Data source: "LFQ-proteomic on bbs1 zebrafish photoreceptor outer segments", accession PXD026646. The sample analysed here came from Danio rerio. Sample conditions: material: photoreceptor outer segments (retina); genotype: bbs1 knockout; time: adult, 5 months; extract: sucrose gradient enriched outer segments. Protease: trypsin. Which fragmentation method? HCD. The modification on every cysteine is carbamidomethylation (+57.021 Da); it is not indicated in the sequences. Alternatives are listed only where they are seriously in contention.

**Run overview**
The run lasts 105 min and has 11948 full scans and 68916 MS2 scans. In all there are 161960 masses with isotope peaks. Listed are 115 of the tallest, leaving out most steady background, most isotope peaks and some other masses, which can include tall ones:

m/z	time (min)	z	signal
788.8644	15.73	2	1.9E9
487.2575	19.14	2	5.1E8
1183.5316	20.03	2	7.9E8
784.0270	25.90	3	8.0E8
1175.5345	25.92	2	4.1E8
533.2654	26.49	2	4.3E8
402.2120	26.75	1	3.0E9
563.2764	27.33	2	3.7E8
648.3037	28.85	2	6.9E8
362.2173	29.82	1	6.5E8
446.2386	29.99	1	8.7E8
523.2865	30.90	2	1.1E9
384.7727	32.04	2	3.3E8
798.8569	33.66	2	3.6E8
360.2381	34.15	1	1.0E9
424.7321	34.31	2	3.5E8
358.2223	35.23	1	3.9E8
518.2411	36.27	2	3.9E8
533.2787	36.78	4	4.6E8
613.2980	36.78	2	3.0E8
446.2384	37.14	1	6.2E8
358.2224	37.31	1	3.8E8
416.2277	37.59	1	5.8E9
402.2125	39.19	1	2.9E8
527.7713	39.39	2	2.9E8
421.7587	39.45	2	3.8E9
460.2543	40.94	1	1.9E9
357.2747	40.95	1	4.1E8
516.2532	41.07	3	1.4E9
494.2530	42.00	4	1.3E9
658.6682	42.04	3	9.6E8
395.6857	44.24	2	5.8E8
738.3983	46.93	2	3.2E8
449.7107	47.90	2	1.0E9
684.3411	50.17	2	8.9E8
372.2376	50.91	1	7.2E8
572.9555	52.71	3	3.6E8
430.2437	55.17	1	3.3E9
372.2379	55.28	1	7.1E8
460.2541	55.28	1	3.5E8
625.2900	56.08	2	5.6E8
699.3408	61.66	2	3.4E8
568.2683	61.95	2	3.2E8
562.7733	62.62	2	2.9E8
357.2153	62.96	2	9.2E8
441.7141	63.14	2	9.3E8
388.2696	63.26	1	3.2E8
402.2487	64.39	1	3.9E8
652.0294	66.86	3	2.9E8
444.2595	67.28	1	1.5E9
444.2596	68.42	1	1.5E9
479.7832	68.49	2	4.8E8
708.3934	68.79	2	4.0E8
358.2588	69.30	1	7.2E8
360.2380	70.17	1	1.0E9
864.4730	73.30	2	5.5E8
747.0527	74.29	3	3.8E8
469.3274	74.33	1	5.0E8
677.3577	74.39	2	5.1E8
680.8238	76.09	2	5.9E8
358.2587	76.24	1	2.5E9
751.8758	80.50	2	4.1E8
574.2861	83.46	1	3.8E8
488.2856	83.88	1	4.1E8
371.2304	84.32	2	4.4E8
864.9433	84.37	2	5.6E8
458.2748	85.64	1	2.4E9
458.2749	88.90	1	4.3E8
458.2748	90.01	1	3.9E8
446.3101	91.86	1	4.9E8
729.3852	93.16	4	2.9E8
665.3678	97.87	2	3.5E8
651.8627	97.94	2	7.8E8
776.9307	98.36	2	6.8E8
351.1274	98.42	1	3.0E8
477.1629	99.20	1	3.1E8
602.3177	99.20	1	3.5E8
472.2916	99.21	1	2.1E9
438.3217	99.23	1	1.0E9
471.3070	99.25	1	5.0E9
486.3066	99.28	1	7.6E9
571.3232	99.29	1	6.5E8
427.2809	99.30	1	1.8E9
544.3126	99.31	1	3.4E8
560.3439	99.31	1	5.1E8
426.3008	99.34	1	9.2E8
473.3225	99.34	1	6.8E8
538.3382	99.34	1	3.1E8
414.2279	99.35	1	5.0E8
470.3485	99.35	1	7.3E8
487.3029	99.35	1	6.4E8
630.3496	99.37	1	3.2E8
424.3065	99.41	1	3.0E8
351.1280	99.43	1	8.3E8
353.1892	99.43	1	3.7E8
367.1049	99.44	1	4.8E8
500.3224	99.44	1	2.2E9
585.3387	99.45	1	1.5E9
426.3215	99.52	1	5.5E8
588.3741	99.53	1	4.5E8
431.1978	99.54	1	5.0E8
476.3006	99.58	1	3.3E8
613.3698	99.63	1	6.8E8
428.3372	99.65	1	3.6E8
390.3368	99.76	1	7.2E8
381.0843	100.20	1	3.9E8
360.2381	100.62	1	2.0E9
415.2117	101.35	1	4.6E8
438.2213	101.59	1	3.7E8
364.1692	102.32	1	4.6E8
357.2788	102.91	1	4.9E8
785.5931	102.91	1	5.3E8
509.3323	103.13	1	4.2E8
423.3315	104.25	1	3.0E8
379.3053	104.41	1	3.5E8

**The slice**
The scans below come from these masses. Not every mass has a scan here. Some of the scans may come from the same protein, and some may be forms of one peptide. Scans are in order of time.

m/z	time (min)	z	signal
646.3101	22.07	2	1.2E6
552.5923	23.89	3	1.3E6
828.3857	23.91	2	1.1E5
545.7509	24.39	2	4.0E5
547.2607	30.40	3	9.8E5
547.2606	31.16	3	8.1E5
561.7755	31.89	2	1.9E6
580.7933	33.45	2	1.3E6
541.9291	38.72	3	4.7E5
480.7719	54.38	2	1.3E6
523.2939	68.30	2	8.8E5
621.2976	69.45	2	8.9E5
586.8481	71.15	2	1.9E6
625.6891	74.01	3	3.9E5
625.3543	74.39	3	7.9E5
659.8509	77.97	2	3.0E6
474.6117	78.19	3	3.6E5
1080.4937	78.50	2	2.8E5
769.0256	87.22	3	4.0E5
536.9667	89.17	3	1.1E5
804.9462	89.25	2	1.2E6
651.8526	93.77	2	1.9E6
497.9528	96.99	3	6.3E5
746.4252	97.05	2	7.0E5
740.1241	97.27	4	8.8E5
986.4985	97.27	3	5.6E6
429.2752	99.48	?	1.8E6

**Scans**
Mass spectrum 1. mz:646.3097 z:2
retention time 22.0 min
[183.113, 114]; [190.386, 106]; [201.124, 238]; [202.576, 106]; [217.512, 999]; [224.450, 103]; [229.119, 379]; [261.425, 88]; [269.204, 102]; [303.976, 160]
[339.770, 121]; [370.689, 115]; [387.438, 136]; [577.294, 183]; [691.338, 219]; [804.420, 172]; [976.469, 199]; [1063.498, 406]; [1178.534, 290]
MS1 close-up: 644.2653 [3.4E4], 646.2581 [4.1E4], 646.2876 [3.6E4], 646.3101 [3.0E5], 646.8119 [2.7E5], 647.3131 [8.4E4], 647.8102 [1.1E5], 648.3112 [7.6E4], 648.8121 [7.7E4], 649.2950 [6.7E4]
Peak identities: 577.294: y5+, 691.338: y6+ +N, 804.420: y7+ +L, 976.469: y9+ +GD, 1063.498: y10+ +S, 1178.534: y11+ +D, 229.119: b2+ +ID, 201.124: a2+
Candidate: IDSGDLNSTNQK - near certain, 99%

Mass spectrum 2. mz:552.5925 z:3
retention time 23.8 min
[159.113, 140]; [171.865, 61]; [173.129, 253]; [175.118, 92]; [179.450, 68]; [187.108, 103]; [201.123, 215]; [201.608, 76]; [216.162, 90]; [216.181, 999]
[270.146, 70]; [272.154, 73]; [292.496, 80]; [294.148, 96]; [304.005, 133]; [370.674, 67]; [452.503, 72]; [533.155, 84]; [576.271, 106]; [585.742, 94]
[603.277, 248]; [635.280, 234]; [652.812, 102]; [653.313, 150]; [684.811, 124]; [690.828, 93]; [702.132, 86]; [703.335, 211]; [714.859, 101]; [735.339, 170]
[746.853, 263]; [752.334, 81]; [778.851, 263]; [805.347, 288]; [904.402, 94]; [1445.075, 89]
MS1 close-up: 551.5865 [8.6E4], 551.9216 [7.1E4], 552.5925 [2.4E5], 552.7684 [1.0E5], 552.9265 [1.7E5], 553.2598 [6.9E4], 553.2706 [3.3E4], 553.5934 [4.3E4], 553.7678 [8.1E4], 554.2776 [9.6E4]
Peak identities: 294.148: y2+ +M(+15.99)K, 585.742: y9++, 635.280: y10++ +V, 684.811: y11++ +V, 735.339: y12++ +T, 778.851: y13++ +S, 187.108: b2+ +VS, 603.277: y10-CH4SO++, 652.812: y11-CH4SO++, 703.335: y12-CH4SO++, 746.853: y13-CH4SO++, 270.146: b3-H2O+, 159.113: a2+, 653.313: y11-CH4SO++ iso1
Candidate: VSTVVGREEEM(+15.99)EM(+15.99)K - very likely, 90%

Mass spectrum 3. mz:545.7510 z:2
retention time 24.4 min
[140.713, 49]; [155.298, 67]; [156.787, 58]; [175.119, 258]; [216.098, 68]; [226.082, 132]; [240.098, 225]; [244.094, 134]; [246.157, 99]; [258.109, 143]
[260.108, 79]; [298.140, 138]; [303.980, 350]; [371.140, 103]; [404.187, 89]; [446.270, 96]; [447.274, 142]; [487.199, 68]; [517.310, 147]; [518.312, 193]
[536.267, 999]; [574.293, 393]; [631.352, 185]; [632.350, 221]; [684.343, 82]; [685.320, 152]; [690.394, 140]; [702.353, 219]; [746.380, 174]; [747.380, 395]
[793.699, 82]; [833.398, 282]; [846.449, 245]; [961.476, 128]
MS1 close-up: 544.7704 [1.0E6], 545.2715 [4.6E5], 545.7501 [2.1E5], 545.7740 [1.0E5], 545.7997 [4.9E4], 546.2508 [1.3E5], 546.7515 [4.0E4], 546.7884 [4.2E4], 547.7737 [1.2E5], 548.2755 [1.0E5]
Peak identities: 175.119: y1+ +R, 404.187: y3+ +ND, 574.293: y5+ +GL, 702.353: y6+ +Q, 833.398: y7+ +M, 258.109: b2+ +EQ, 684.343: y6-H2O+, 685.320: y6-NH3+, 240.098: b2-H2O+, 371.140: b3-H2O+
Candidate: EQMQGLNDR - near certain, 99%

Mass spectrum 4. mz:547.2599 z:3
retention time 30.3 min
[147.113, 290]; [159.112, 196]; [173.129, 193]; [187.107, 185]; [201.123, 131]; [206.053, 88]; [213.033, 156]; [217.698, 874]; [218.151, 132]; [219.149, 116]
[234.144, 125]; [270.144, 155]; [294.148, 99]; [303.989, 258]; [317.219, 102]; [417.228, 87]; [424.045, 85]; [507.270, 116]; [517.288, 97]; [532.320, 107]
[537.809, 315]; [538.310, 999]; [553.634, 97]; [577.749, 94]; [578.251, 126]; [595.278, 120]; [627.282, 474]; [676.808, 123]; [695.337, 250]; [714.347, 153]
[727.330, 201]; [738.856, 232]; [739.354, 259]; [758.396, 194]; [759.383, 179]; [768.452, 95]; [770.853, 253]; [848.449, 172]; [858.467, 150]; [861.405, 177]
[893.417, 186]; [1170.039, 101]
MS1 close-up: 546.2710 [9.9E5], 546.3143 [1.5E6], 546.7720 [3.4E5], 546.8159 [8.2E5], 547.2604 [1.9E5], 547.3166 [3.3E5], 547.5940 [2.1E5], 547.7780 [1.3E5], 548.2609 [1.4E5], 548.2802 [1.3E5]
Compared with scan 2, this peptide measures about 16.00 Da lighter. The peaks in common include that scan's b2+ and y2+. Shifted by that mass, divided by the ion's charge: that scan's y9++ to 577.749, y10++ to 627.282, y11++ to 676.808, y12++ to 727.330, y13++ to 770.853.
Peak identities: 147.113: y1+ +K, 294.148: y2+ +M(+15.99), 577.749: y9++, 627.282: y10++ +V, 676.808: y11++ +V, 727.330: y12++ +T, 770.853: y13++ +S, 187.107: b2+ +VS, 595.278: y10-CH4SO++, 695.337: y12-CH4SO++, 738.856: y13-CH4SO++, 270.144: b3-H2O+, 159.112: a2+, 578.251: y9++ iso1, 739.354: y13-CH4SO++ iso1
Candidate: VSTVVGREEEMEM(+15.99)K - very likely, 95%

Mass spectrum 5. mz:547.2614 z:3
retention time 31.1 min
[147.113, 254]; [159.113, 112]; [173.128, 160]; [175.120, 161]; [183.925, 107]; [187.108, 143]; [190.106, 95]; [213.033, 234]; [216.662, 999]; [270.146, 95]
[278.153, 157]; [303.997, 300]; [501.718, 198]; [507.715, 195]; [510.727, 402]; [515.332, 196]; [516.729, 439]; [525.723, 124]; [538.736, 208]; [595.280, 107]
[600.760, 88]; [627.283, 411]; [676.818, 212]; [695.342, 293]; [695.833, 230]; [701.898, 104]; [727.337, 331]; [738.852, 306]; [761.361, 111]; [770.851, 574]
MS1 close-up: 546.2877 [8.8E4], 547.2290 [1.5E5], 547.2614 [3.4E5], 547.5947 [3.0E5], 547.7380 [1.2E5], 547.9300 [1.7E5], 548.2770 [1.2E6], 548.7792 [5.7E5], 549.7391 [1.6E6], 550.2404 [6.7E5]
Same precursor as scan 4. A modification may sit on another residue here, which would move the fragments between the two sites. Recurring here: that scan's b2+, y1+, y10++, y11++, y12++ and y13++.
Peak identities: 147.113: y1+ +K, 278.153: y2+ +M, 627.283: y10++, 676.818: y11++ +V, 727.337: y12++ +T, 770.851: y13++ +S, 187.108: b2+ +VS, 595.280: y10-CH4SO++, 695.342: y12-CH4SO++, 738.852: y13-CH4SO++, 270.146: b3-H2O+, 159.113: a2+
Candidate: VSTVVGREEEM(+15.99)EMK - very likely, 85%; or VSTVVGREEEMEM(+15.99)K - long shot, 5%

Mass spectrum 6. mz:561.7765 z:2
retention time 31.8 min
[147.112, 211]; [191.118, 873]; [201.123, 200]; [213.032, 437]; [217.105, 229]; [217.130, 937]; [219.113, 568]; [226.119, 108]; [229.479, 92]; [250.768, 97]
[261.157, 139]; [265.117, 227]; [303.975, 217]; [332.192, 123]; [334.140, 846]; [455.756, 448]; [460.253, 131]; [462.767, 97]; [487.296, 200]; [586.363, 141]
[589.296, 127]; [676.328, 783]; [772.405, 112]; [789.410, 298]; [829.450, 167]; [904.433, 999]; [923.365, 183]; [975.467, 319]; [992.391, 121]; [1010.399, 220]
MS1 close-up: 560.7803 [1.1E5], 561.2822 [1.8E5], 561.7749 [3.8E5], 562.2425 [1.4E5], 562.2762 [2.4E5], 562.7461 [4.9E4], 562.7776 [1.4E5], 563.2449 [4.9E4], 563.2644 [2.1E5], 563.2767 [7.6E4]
Peak identities: 147.112: y1+ +K, 261.157: y2+ +N, 332.192: y3+ +A, 460.253: y4+ +Q, 589.296: y5+ +E, 676.328: y6+ +S, 789.410: y7+ +L, 904.433: y8+ +D, 975.467: y9+ +A, 219.113: b2+ +FA, 334.140: b3+ +D, 191.118: a2+, 201.123: int(LS)
Candidate: FADLSEQANK - near certain, 99%

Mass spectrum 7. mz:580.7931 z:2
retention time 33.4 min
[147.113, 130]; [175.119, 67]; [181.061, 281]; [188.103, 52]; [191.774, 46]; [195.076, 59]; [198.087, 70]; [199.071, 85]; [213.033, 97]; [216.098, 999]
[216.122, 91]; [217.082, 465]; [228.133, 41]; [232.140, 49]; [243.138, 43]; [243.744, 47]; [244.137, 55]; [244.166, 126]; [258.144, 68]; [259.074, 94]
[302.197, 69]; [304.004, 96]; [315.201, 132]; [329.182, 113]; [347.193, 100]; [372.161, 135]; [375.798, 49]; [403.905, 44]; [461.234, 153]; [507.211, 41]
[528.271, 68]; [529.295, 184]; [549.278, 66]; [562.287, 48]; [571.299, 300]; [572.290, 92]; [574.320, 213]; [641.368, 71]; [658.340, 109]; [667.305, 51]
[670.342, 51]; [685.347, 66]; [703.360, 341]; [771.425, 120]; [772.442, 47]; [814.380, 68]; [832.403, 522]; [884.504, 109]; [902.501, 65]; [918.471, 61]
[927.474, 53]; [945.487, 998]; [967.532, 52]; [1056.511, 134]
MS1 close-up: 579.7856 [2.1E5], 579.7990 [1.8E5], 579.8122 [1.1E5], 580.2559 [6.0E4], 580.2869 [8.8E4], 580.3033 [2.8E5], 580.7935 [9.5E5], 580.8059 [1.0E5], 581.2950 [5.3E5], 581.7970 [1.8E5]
Peak identities: 147.113: y1+ +K, 347.193: y3+ +AE, 461.234: y4+ +N, 574.320: y5+ +L, 703.360: y6+ +E, 832.403: y7+ +E, 945.487: y8+ +L, 216.098: b2+ +SQ, 329.182: b3+ +L, 258.144: y2-H2O+, 685.347: y6-H2O+, 927.474: y8-H2O+, 1056.511: y9-NH3+, 528.271: y9-H2O++, 198.087: b2-H2O+, 199.071: b2-NH3+, 188.103: a2+, 228.133: int(LN)
Candidate: SQLEELNAEK - near certain, 99%

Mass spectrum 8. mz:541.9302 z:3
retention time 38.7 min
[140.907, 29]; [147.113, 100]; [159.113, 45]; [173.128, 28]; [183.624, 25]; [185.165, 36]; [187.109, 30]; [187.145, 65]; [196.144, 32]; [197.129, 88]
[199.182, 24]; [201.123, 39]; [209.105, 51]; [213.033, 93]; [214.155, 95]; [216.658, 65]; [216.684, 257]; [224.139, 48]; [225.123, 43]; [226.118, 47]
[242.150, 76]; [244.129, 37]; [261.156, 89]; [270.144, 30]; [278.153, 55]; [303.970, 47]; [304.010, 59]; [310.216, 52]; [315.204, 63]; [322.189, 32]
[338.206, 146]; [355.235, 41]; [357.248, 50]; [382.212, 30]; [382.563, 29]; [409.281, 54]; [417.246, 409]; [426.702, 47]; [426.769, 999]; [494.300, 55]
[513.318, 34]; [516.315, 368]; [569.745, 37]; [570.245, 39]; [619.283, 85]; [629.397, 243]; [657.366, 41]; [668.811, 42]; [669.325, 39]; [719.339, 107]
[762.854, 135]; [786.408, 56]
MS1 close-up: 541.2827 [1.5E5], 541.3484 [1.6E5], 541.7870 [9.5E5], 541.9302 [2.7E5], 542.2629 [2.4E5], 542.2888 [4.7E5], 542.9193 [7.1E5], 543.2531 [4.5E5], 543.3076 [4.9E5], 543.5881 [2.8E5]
Against scan 4, this peptide measures about 15.99 Da lighter. Recurring here: scan 4's b2+ and y1+. Moved by the same mass, divided by the ion's charge: scan 4's y2+ to 278.153, y9++ to 569.745, y10++ to 619.283, y11++ to 668.811, y12++ to 719.339.
Peak identities: 147.113: y1+ +K, 278.153: y2+ +M, 569.745: y9++, 619.283: y10++ +V, 668.811: y11++ +V, 719.339: y12++ +T, 762.854: y13++ +S, 187.109: b2+ +VS, 270.144: b3-H2O+, 159.113: a2+, 570.245: y9++ iso1
Candidate: VSTVVGREEEMEMK - very likely, 90%

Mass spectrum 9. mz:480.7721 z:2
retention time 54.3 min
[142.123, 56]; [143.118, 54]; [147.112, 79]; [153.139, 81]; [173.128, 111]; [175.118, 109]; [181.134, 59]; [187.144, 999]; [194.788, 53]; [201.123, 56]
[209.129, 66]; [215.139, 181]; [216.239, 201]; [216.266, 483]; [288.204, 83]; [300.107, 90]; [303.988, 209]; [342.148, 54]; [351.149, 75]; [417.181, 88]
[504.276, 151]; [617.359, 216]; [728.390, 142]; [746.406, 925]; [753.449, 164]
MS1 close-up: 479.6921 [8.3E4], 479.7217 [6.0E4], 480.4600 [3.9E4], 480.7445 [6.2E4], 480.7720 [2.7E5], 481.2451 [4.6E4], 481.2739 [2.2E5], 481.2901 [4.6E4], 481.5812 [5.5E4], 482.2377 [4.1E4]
Peak identities: 175.118: y1+ +R, 288.204: y2+ +L, 504.276: y4+ +ES, 617.359: y5+ +I, 746.406: y6+ +E, 215.139: b2+ +TI, 728.390: y6-H2O+, 187.144: a2+, 173.128: int(SL-CO), 201.123: int(SL)
Candidate: TIEIESLR - near certain, 99%

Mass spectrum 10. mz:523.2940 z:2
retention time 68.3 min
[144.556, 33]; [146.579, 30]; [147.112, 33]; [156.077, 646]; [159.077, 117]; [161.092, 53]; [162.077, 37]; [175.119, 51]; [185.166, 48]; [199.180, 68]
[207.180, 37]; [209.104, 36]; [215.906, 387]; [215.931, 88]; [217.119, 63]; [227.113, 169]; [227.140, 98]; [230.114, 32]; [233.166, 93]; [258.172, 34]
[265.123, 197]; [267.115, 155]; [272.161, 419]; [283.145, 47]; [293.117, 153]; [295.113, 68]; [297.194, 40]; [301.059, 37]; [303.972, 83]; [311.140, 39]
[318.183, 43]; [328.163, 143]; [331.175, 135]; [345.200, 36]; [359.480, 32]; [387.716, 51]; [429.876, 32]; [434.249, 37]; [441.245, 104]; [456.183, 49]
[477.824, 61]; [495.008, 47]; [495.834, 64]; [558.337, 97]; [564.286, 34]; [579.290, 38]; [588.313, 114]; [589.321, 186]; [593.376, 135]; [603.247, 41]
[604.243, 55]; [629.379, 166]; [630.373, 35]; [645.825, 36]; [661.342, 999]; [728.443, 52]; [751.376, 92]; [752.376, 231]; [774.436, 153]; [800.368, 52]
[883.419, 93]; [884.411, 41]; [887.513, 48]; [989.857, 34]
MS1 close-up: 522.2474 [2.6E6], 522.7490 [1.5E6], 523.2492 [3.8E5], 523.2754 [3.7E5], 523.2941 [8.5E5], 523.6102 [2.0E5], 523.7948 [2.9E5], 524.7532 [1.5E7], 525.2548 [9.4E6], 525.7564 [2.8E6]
Peak identities: 175.119: y1+ +R, 564.286: y5+, 661.342: y6+ +P, 331.175: y6++, 774.436: y7+ +L, 387.716: y7++, 887.513: y8+ +L, 159.077: b2+ +SA, 272.161: b3+ +L
Candidate: SALLPNFAGR - likely, 65%; or something unlisted - long shot, 35%

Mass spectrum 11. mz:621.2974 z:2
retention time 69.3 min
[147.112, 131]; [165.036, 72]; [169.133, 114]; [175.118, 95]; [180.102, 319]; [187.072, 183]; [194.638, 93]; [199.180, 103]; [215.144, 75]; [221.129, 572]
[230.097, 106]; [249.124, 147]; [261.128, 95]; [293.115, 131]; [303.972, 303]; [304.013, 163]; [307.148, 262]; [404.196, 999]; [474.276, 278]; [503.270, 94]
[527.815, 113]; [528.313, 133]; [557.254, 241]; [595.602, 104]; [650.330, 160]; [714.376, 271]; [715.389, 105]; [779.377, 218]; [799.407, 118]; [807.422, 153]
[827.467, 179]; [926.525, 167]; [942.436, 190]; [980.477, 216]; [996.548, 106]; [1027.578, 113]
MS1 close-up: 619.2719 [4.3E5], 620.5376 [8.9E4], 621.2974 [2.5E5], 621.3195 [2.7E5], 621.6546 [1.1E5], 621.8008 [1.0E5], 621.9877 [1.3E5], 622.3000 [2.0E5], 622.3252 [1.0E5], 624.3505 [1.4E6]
Peak identities: 147.112: y1+ +K, 307.148: y2+ +C, 404.196: y3+ +P, 503.270: y4+ +V, 650.330: y5+ +F, 779.377: y6+ +E, 942.436: y7+ +Y, 187.072: b2+ +EG
Candidate: EGLYEFVPCK - near certain, 99%

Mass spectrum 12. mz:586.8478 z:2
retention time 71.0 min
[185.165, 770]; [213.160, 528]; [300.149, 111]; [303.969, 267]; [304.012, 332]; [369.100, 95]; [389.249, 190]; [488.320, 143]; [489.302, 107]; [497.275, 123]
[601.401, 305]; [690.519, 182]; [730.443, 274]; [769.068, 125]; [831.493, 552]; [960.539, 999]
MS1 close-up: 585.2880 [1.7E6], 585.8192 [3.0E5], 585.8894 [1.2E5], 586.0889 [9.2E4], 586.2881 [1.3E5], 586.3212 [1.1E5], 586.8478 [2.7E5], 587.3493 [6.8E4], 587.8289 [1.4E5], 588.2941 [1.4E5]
Peak identities: 389.249: y3+ +TLR, 488.320: y4+ +V, 601.401: y5+ +L, 730.443: y6+ +E, 831.493: y7+ +T, 960.539: y8+ +E, 213.160: b2+ +VL, 185.165: a2+
Candidate: VLETELVTLR - near certain, 99%

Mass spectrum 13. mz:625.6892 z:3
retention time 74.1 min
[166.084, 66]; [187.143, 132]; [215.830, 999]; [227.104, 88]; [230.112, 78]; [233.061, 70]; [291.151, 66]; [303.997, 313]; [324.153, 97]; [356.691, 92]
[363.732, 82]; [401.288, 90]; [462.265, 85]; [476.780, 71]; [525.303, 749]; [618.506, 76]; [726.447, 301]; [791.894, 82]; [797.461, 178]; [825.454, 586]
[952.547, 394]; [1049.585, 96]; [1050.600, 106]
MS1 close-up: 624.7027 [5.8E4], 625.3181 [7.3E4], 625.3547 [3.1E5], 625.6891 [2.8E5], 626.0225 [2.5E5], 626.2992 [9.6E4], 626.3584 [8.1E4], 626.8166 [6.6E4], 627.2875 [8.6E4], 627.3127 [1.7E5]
Peak identities: 401.288: y3+ +IIR, 726.447: y6+ +PID, 363.732: y6++, 952.547: y8+ +PE, 476.780: y8++, 1049.585: y9+ +P, 525.303: y9++, 356.691: b7++, 825.454: b8+ +L, 797.461: a8+, 227.104: int(PE), 324.153: int(PPE)
Candidate: VSRPQGSLPPEPIDIIR with an M+1 precursor - very likely, 90%

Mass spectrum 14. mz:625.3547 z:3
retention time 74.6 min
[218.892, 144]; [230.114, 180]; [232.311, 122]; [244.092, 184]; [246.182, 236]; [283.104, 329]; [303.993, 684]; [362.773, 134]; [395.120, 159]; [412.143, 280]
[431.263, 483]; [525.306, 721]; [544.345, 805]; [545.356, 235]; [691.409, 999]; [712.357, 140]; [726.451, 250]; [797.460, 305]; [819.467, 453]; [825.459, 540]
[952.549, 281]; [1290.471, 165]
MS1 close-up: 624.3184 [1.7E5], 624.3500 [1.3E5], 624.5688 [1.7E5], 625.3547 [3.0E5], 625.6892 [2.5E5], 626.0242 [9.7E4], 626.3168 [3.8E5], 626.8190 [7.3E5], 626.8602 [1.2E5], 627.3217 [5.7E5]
Peak identities: 726.451: y6+, 952.549: y8+ +PE, 525.306: y9++ +P, 825.459: b8+, 797.460: a8+
Candidate: VSRPQGSLPPEPIDIIR - toss-up, 60%; or something unlisted - toss-up, 40%

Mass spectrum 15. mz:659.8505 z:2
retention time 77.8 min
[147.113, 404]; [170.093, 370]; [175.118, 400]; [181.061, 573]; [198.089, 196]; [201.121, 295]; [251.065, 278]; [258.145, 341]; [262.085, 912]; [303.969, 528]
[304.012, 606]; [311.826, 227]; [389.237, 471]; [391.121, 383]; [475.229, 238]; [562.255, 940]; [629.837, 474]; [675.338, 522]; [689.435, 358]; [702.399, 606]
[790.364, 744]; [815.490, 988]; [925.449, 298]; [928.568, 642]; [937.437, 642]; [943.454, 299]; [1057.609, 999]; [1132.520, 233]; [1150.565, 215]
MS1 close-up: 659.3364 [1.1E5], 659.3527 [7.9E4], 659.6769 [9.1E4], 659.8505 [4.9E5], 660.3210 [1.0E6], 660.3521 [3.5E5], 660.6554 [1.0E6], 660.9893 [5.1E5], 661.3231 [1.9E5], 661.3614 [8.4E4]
Peak identities: 147.113: y1+ +K, 389.237: y3+ +IE, 702.399: y6+ +DVV, 815.490: y7+ +L, 928.568: y8+ +L, 1057.609: y9+ +E, 262.085: b2+ +NM(+15.99), 391.121: b3+ +E, 258.145: y2-H2O+, 198.089: b2-CH4SO+
Candidate: NM(+15.99)ELLDVVIEK - near certain, 99%

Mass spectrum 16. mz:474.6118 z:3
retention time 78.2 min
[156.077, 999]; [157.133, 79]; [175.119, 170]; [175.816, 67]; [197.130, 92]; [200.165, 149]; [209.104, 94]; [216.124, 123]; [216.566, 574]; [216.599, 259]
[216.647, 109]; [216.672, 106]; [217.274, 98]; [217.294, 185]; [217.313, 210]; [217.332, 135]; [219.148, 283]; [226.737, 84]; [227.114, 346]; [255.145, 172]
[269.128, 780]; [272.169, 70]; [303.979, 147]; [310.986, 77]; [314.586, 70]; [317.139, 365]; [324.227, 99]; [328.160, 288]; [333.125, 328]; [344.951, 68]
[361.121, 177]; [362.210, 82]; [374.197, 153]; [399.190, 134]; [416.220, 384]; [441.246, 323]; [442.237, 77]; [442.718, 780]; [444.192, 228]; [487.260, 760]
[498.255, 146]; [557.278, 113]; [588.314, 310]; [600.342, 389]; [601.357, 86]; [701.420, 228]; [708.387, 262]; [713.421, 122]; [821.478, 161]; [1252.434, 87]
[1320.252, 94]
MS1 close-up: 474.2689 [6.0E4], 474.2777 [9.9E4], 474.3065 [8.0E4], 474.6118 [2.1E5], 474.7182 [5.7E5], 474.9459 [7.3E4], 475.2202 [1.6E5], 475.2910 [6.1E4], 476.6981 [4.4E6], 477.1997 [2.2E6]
Peak identities: 175.119: y1+ +R, 272.169: y2+ +P, 416.220: y4+ +GS, 487.260: y5+ +A, 600.342: y6+ +L, 713.421: y7+ +L, 197.130: b2+ +VP, 498.255: b5+ +VSD, 708.387: b7+ +PL, 821.478: b8+ +L, 255.145: y2-NH3+, 399.190: y4-NH3+, 324.227: int(PLL)
Candidate: VPVSDPLLLAGSPR with an M+1 precursor - near certain, 99%

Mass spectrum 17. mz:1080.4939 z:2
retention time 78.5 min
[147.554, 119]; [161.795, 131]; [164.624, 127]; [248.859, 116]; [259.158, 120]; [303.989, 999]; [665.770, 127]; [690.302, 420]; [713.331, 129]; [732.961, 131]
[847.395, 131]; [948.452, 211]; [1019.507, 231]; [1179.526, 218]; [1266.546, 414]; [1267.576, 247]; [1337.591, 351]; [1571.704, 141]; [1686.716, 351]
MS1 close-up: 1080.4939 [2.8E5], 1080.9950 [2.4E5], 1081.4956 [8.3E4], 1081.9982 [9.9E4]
Peak identities: 847.395: y7+, 948.452: y8+ +T, 1019.507: y9+ +A, 1179.526: y10+ +C, 1266.546: y11+ +S, 1337.591: y12+ +A, 1571.704: y14+ +SF, 1686.716: y15+ +D
Candidate: SLSSVDSFASCATDISEVER - very likely, 90%

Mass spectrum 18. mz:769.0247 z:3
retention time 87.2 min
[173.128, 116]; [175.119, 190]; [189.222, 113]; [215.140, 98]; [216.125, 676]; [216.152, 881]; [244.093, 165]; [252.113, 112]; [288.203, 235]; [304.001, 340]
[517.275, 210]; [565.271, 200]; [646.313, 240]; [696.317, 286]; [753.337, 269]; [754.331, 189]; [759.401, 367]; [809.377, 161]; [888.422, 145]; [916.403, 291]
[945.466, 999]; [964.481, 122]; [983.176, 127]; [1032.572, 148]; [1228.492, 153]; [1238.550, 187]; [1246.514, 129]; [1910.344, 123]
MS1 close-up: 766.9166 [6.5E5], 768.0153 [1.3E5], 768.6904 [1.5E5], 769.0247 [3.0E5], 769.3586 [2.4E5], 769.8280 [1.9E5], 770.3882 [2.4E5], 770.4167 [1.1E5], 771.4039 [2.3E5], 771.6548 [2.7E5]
Peak identities: 175.119: y1+ +R, 288.203: y2+ +L, 517.275: y4+ +ND, 646.313: y5+ +E, 759.401: y6+ +L, 945.466: y8+ +GE, 252.113: b2+ +HN, 565.271: b5+ +AEI, 696.317: b6+ +M, 753.337: b7+ +G, 916.403: b8+ +Y, 1246.514: b11+ +QDS, 1228.492: b11-H2O+, 244.093: int(QD)
Candidate: HNAEIMGYQDSIGELENDLR with an M+1 precursor - near certain, 99%

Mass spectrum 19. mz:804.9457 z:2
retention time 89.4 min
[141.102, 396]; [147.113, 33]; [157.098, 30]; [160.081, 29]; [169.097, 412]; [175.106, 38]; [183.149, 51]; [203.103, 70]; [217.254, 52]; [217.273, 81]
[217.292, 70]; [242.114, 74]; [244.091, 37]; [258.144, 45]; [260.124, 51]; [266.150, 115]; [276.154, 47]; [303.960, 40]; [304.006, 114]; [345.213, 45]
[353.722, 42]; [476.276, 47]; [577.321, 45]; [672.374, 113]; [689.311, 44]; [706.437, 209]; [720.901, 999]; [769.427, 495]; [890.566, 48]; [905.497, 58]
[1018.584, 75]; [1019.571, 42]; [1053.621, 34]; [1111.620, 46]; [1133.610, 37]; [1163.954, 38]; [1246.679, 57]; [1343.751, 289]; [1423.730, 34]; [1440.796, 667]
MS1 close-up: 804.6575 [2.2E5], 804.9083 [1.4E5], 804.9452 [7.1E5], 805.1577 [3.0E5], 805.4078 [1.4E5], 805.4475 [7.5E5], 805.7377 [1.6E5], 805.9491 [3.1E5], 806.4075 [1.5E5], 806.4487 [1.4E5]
Peak identities: 147.113: y1+ +K, 276.154: y2+ +E, 476.276: y4+ +SL, 577.321: y5+ +T, 905.497: y8+ +SQI, 1018.584: y9+ +L, 1246.679: y11+ +LD, 1343.751: y12+ +P, 672.374: y12++, 1440.796: y13+ +P, 720.901: y13++, 769.427: y14++ +P, 169.097: b2+ +AP, 266.150: b3+ +P, 1133.610: b11+, 258.144: y2-H2O+, 141.102: a2+
Candidate: APPPLDLSQITSLEK - near certain, 99%

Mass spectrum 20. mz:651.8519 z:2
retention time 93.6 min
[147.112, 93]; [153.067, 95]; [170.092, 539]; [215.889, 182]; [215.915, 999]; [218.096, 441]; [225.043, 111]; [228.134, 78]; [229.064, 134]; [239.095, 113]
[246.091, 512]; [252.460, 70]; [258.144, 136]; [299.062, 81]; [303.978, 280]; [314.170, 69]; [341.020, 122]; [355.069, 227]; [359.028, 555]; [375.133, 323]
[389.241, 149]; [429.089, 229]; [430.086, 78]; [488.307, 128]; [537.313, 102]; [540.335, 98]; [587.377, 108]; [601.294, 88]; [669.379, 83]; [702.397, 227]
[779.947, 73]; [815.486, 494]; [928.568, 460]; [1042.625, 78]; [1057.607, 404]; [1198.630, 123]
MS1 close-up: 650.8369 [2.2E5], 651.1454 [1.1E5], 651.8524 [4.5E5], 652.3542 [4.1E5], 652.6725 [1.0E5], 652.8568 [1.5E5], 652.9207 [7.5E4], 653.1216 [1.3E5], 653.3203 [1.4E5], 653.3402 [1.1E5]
Relative to scan 15, this peptide measures about 16.00 Da lighter. Shared peaks include scan 15's y1+, y3+, y6+, y7+, y8+ and y9+. Moved by the same mass: that scan's b2+ to 246.091, b3+ to 375.133.
Peak identities: 147.112: y1+ +K, 389.241: y3+ +IE, 488.307: y4+ +V, 587.377: y5+ +V, 702.397: y6+ +D, 815.486: y7+ +L, 928.568: y8+ +L, 1057.607: y9+ +E, 246.091: b2+ +NM, 375.133: b3+ +E, 601.294: b5+ +LL, 258.144: y2-H2O+, 229.064: b2-NH3+, 218.096: a2+, 314.170: int(DVV)
Candidate: NMELLDVVIEK - near certain, 99%

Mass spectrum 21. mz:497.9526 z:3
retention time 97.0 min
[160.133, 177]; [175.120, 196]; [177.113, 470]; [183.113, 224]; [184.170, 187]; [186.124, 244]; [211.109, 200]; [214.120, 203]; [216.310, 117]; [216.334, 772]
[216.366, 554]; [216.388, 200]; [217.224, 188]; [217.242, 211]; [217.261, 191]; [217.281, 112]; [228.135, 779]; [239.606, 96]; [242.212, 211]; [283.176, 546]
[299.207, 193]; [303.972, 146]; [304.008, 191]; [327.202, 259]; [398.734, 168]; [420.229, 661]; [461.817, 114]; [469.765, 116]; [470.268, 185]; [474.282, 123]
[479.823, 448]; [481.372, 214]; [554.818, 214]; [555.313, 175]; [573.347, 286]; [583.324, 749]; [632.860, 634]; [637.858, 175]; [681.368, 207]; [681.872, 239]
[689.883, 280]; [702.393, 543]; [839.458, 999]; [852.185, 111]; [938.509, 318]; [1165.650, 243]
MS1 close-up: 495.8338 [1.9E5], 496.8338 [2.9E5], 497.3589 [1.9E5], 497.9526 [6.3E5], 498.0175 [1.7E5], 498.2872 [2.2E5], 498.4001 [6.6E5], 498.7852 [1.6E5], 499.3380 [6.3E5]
Peak identities: 175.120: y1+ +R, 474.282: y3+ +LW, 573.347: y4+ +V, 702.393: y5+ +E, 839.458: y6+ +H, 420.229: y6++, 938.509: y7+ +V, 469.765: y7++, 554.818: y9++ +GL, 1165.650: y10+ +G, 583.324: y10++, 632.860: y11++ +V, 689.883: y12++ +N, 228.135: b2+ +IN, 327.202: b3+ +V, 681.368: y12-NH3++, 211.109: b2-NH3+, 299.207: a3+, 186.124: int(NV-CO), 214.120: int(NV), 681.872: y12-NH3++ iso1
Candidate: INVGGLVHEVLWR - near certain, 99%

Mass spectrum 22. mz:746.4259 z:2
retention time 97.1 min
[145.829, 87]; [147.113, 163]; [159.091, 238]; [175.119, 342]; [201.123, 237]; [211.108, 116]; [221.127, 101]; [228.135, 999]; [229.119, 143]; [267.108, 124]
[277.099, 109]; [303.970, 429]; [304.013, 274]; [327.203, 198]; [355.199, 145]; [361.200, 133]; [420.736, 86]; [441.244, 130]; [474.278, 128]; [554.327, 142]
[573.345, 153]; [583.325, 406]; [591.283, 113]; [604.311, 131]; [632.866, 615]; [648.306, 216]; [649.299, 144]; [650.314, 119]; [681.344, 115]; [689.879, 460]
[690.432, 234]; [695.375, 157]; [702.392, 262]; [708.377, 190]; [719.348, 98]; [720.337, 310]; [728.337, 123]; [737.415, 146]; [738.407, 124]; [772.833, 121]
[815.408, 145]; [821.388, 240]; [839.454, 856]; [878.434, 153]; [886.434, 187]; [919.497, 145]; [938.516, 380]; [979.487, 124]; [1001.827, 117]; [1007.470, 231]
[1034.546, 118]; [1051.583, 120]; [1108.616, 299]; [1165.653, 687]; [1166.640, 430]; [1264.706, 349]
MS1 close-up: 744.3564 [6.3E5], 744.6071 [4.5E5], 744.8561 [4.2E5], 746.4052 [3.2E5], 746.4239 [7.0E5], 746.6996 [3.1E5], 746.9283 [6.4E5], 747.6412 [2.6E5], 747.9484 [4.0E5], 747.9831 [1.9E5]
The same neutral mass as scan 21, in a different charge state and at about the same time. Shared peaks include that scan's y4+, y5+, y6+, y7+, y10+, y10++, y11++ and y12++.
Peak identities: 175.119: y1+ +R, 361.200: y2+ +W, 474.278: y3+ +L, 573.345: y4+ +V, 702.392: y5+ +E, 839.454: y6+ +H, 938.516: y7+ +V, 1108.616: y9+ +GL, 1165.653: y10+ +G, 583.325: y10++, 1264.706: y11+ +V, 632.866: y11++, 689.879: y12++ +N, 228.135: b2+ +IN, 327.203: b3+ +V, 441.244: b5+ +GG, 554.327: b6+ +L, 919.497: b9+ +VHE, 211.108: b2-NH3+, 737.415: prec-H2O++, 201.123: int(EV-CO), 229.119: int(EV), 267.108: int(HE), 159.091: imm(W)
Candidate: INVGGLVHEVLWR - near certain, 99%

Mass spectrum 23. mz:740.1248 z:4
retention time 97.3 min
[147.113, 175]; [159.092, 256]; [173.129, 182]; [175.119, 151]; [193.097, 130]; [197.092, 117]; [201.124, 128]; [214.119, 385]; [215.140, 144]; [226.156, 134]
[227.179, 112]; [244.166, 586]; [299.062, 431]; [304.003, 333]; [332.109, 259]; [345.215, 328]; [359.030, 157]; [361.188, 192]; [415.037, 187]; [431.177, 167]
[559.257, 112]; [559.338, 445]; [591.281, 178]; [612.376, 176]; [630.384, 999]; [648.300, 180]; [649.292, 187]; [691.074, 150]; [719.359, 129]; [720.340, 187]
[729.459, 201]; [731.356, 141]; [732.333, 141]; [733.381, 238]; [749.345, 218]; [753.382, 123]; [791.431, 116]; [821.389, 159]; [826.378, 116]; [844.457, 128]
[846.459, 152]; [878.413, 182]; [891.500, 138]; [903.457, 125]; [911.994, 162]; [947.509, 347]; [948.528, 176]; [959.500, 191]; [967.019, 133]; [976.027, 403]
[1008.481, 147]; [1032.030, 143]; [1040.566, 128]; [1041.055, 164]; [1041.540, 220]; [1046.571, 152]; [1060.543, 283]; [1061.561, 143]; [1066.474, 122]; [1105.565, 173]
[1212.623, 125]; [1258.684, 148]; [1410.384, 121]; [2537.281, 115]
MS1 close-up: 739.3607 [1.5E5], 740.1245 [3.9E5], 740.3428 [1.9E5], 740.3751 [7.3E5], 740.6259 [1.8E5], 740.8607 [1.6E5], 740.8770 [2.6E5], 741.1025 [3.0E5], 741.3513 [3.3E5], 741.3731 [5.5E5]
Peak identities: 147.113: y1+ +K, 244.166: y2+ +P, 345.215: y3+ +T, 559.338: y5+ +TL, 630.384: y6+ +A, 729.459: y7+ +V, 959.500: y9+ +DD, 1060.543: y10+ +T, 1258.684: y12+ +VV, 911.994: y17++, 947.509: y18++ +A, 976.027: y19++ +G, 1040.566: y20++ +E, 214.119: b2+ +VN, 361.188: b3+ +F, 591.281: b5+ +TE, 749.345: b7+ +SA, 226.156: y2-H2O+, 612.376: y6-H2O+, 967.019: y19-H2O++, 1032.030: y20-NH3++, 197.092: b2-NH3+, 732.333: b7-NH3+, 173.129: int(VT-CO), 201.124: int(VT), 215.140: int(TL), 332.109: int(TDD), 431.177: int(VTDD)
Candidate: VNFTESAEEGASNLHLVVTDDVATLTPK - near certain, 99%

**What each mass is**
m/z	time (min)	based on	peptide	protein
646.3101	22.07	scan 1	IDSGDLNSTNQK	inab
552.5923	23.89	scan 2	VSTVVGREEEM(+15.99)EM(+15.99)K	kcnb2a
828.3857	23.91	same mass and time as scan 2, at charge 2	VSTVVGREEEM(+15.99)EM(+15.99)K	kcnb2a
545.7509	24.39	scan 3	EQMQGLNDR	inab
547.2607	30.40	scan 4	VSTVVGREEEMEM(+15.99)K	kcnb2a
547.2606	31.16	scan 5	VSTVVGREEEM(+15.99)EMK (site uncertain)	kcnb2a
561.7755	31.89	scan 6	FADLSEQANK	inab
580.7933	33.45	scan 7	SQLEELNAEK	inab
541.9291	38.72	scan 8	VSTVVGREEEMEMK	kcnb2a
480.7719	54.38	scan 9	TIEIESLR	inab
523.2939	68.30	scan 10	SALLPNFAGR (uncertain)	kcnb2a, if the peptide is right
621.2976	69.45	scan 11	EGLYEFVPCK	kcnb2a
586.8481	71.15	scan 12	VLETELVTLR	inab
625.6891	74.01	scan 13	VSRPQGSLPPEPIDIIR with an M+1 precursor	kcnb2a
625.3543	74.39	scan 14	VSRPQGSLPPEPIDIIR (uncertain)	kcnb2a, if the peptide is right
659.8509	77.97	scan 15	NM(+15.99)ELLDVVIEK	kcnb2a
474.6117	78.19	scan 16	VPVSDPLLLAGSPR with an M+1 precursor	kcnb2a
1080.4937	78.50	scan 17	SLSSVDSFASCATDISEVER	kcnb2a
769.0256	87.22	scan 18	HNAEIMGYQDSIGELENDLR with an M+1 precursor	inab
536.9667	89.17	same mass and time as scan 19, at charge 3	APPPLDLSQITSLEK	kcnb2a
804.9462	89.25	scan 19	APPPLDLSQITSLEK	kcnb2a
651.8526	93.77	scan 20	NMELLDVVIEK	kcnb2a
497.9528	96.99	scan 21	INVGGLVHEVLWR	kcnb2a
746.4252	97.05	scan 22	INVGGLVHEVLWR	kcnb2a
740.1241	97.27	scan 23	VNFTESAEEGASNLHLVVTDDVATLTPK	kcnb2a
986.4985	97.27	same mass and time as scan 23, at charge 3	VNFTESAEEGASNLHLVVTDDVATLTPK	kcnb2a
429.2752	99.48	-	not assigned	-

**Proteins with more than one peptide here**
- Scans 1, 3, 6, 7, 9, 12 and 18: 7 peptides of Internexin neuronal intermediate filament protein, alpha b (inab, F1Q8F1). These scans cover residues 88-96, 113-122, 144-153, 280-289, 312-319, 336-355 and 457-468 of its 469 residues.
- Scans 2, 4, 5, 8, 11, 13, 15, 16, 17, 19, 20, 21, 22 and 23: 9 peptides of Potassium voltage-gated channel subfamily B member 2 (kcnb2a, A0A8M2BAM8). These scans cover residues 12-28, 38-50, 460-470, 554-567, 585-604, 618-632, 642-651 and 690-731 of its 824 residues. Scans 10 and 14 may belong here too.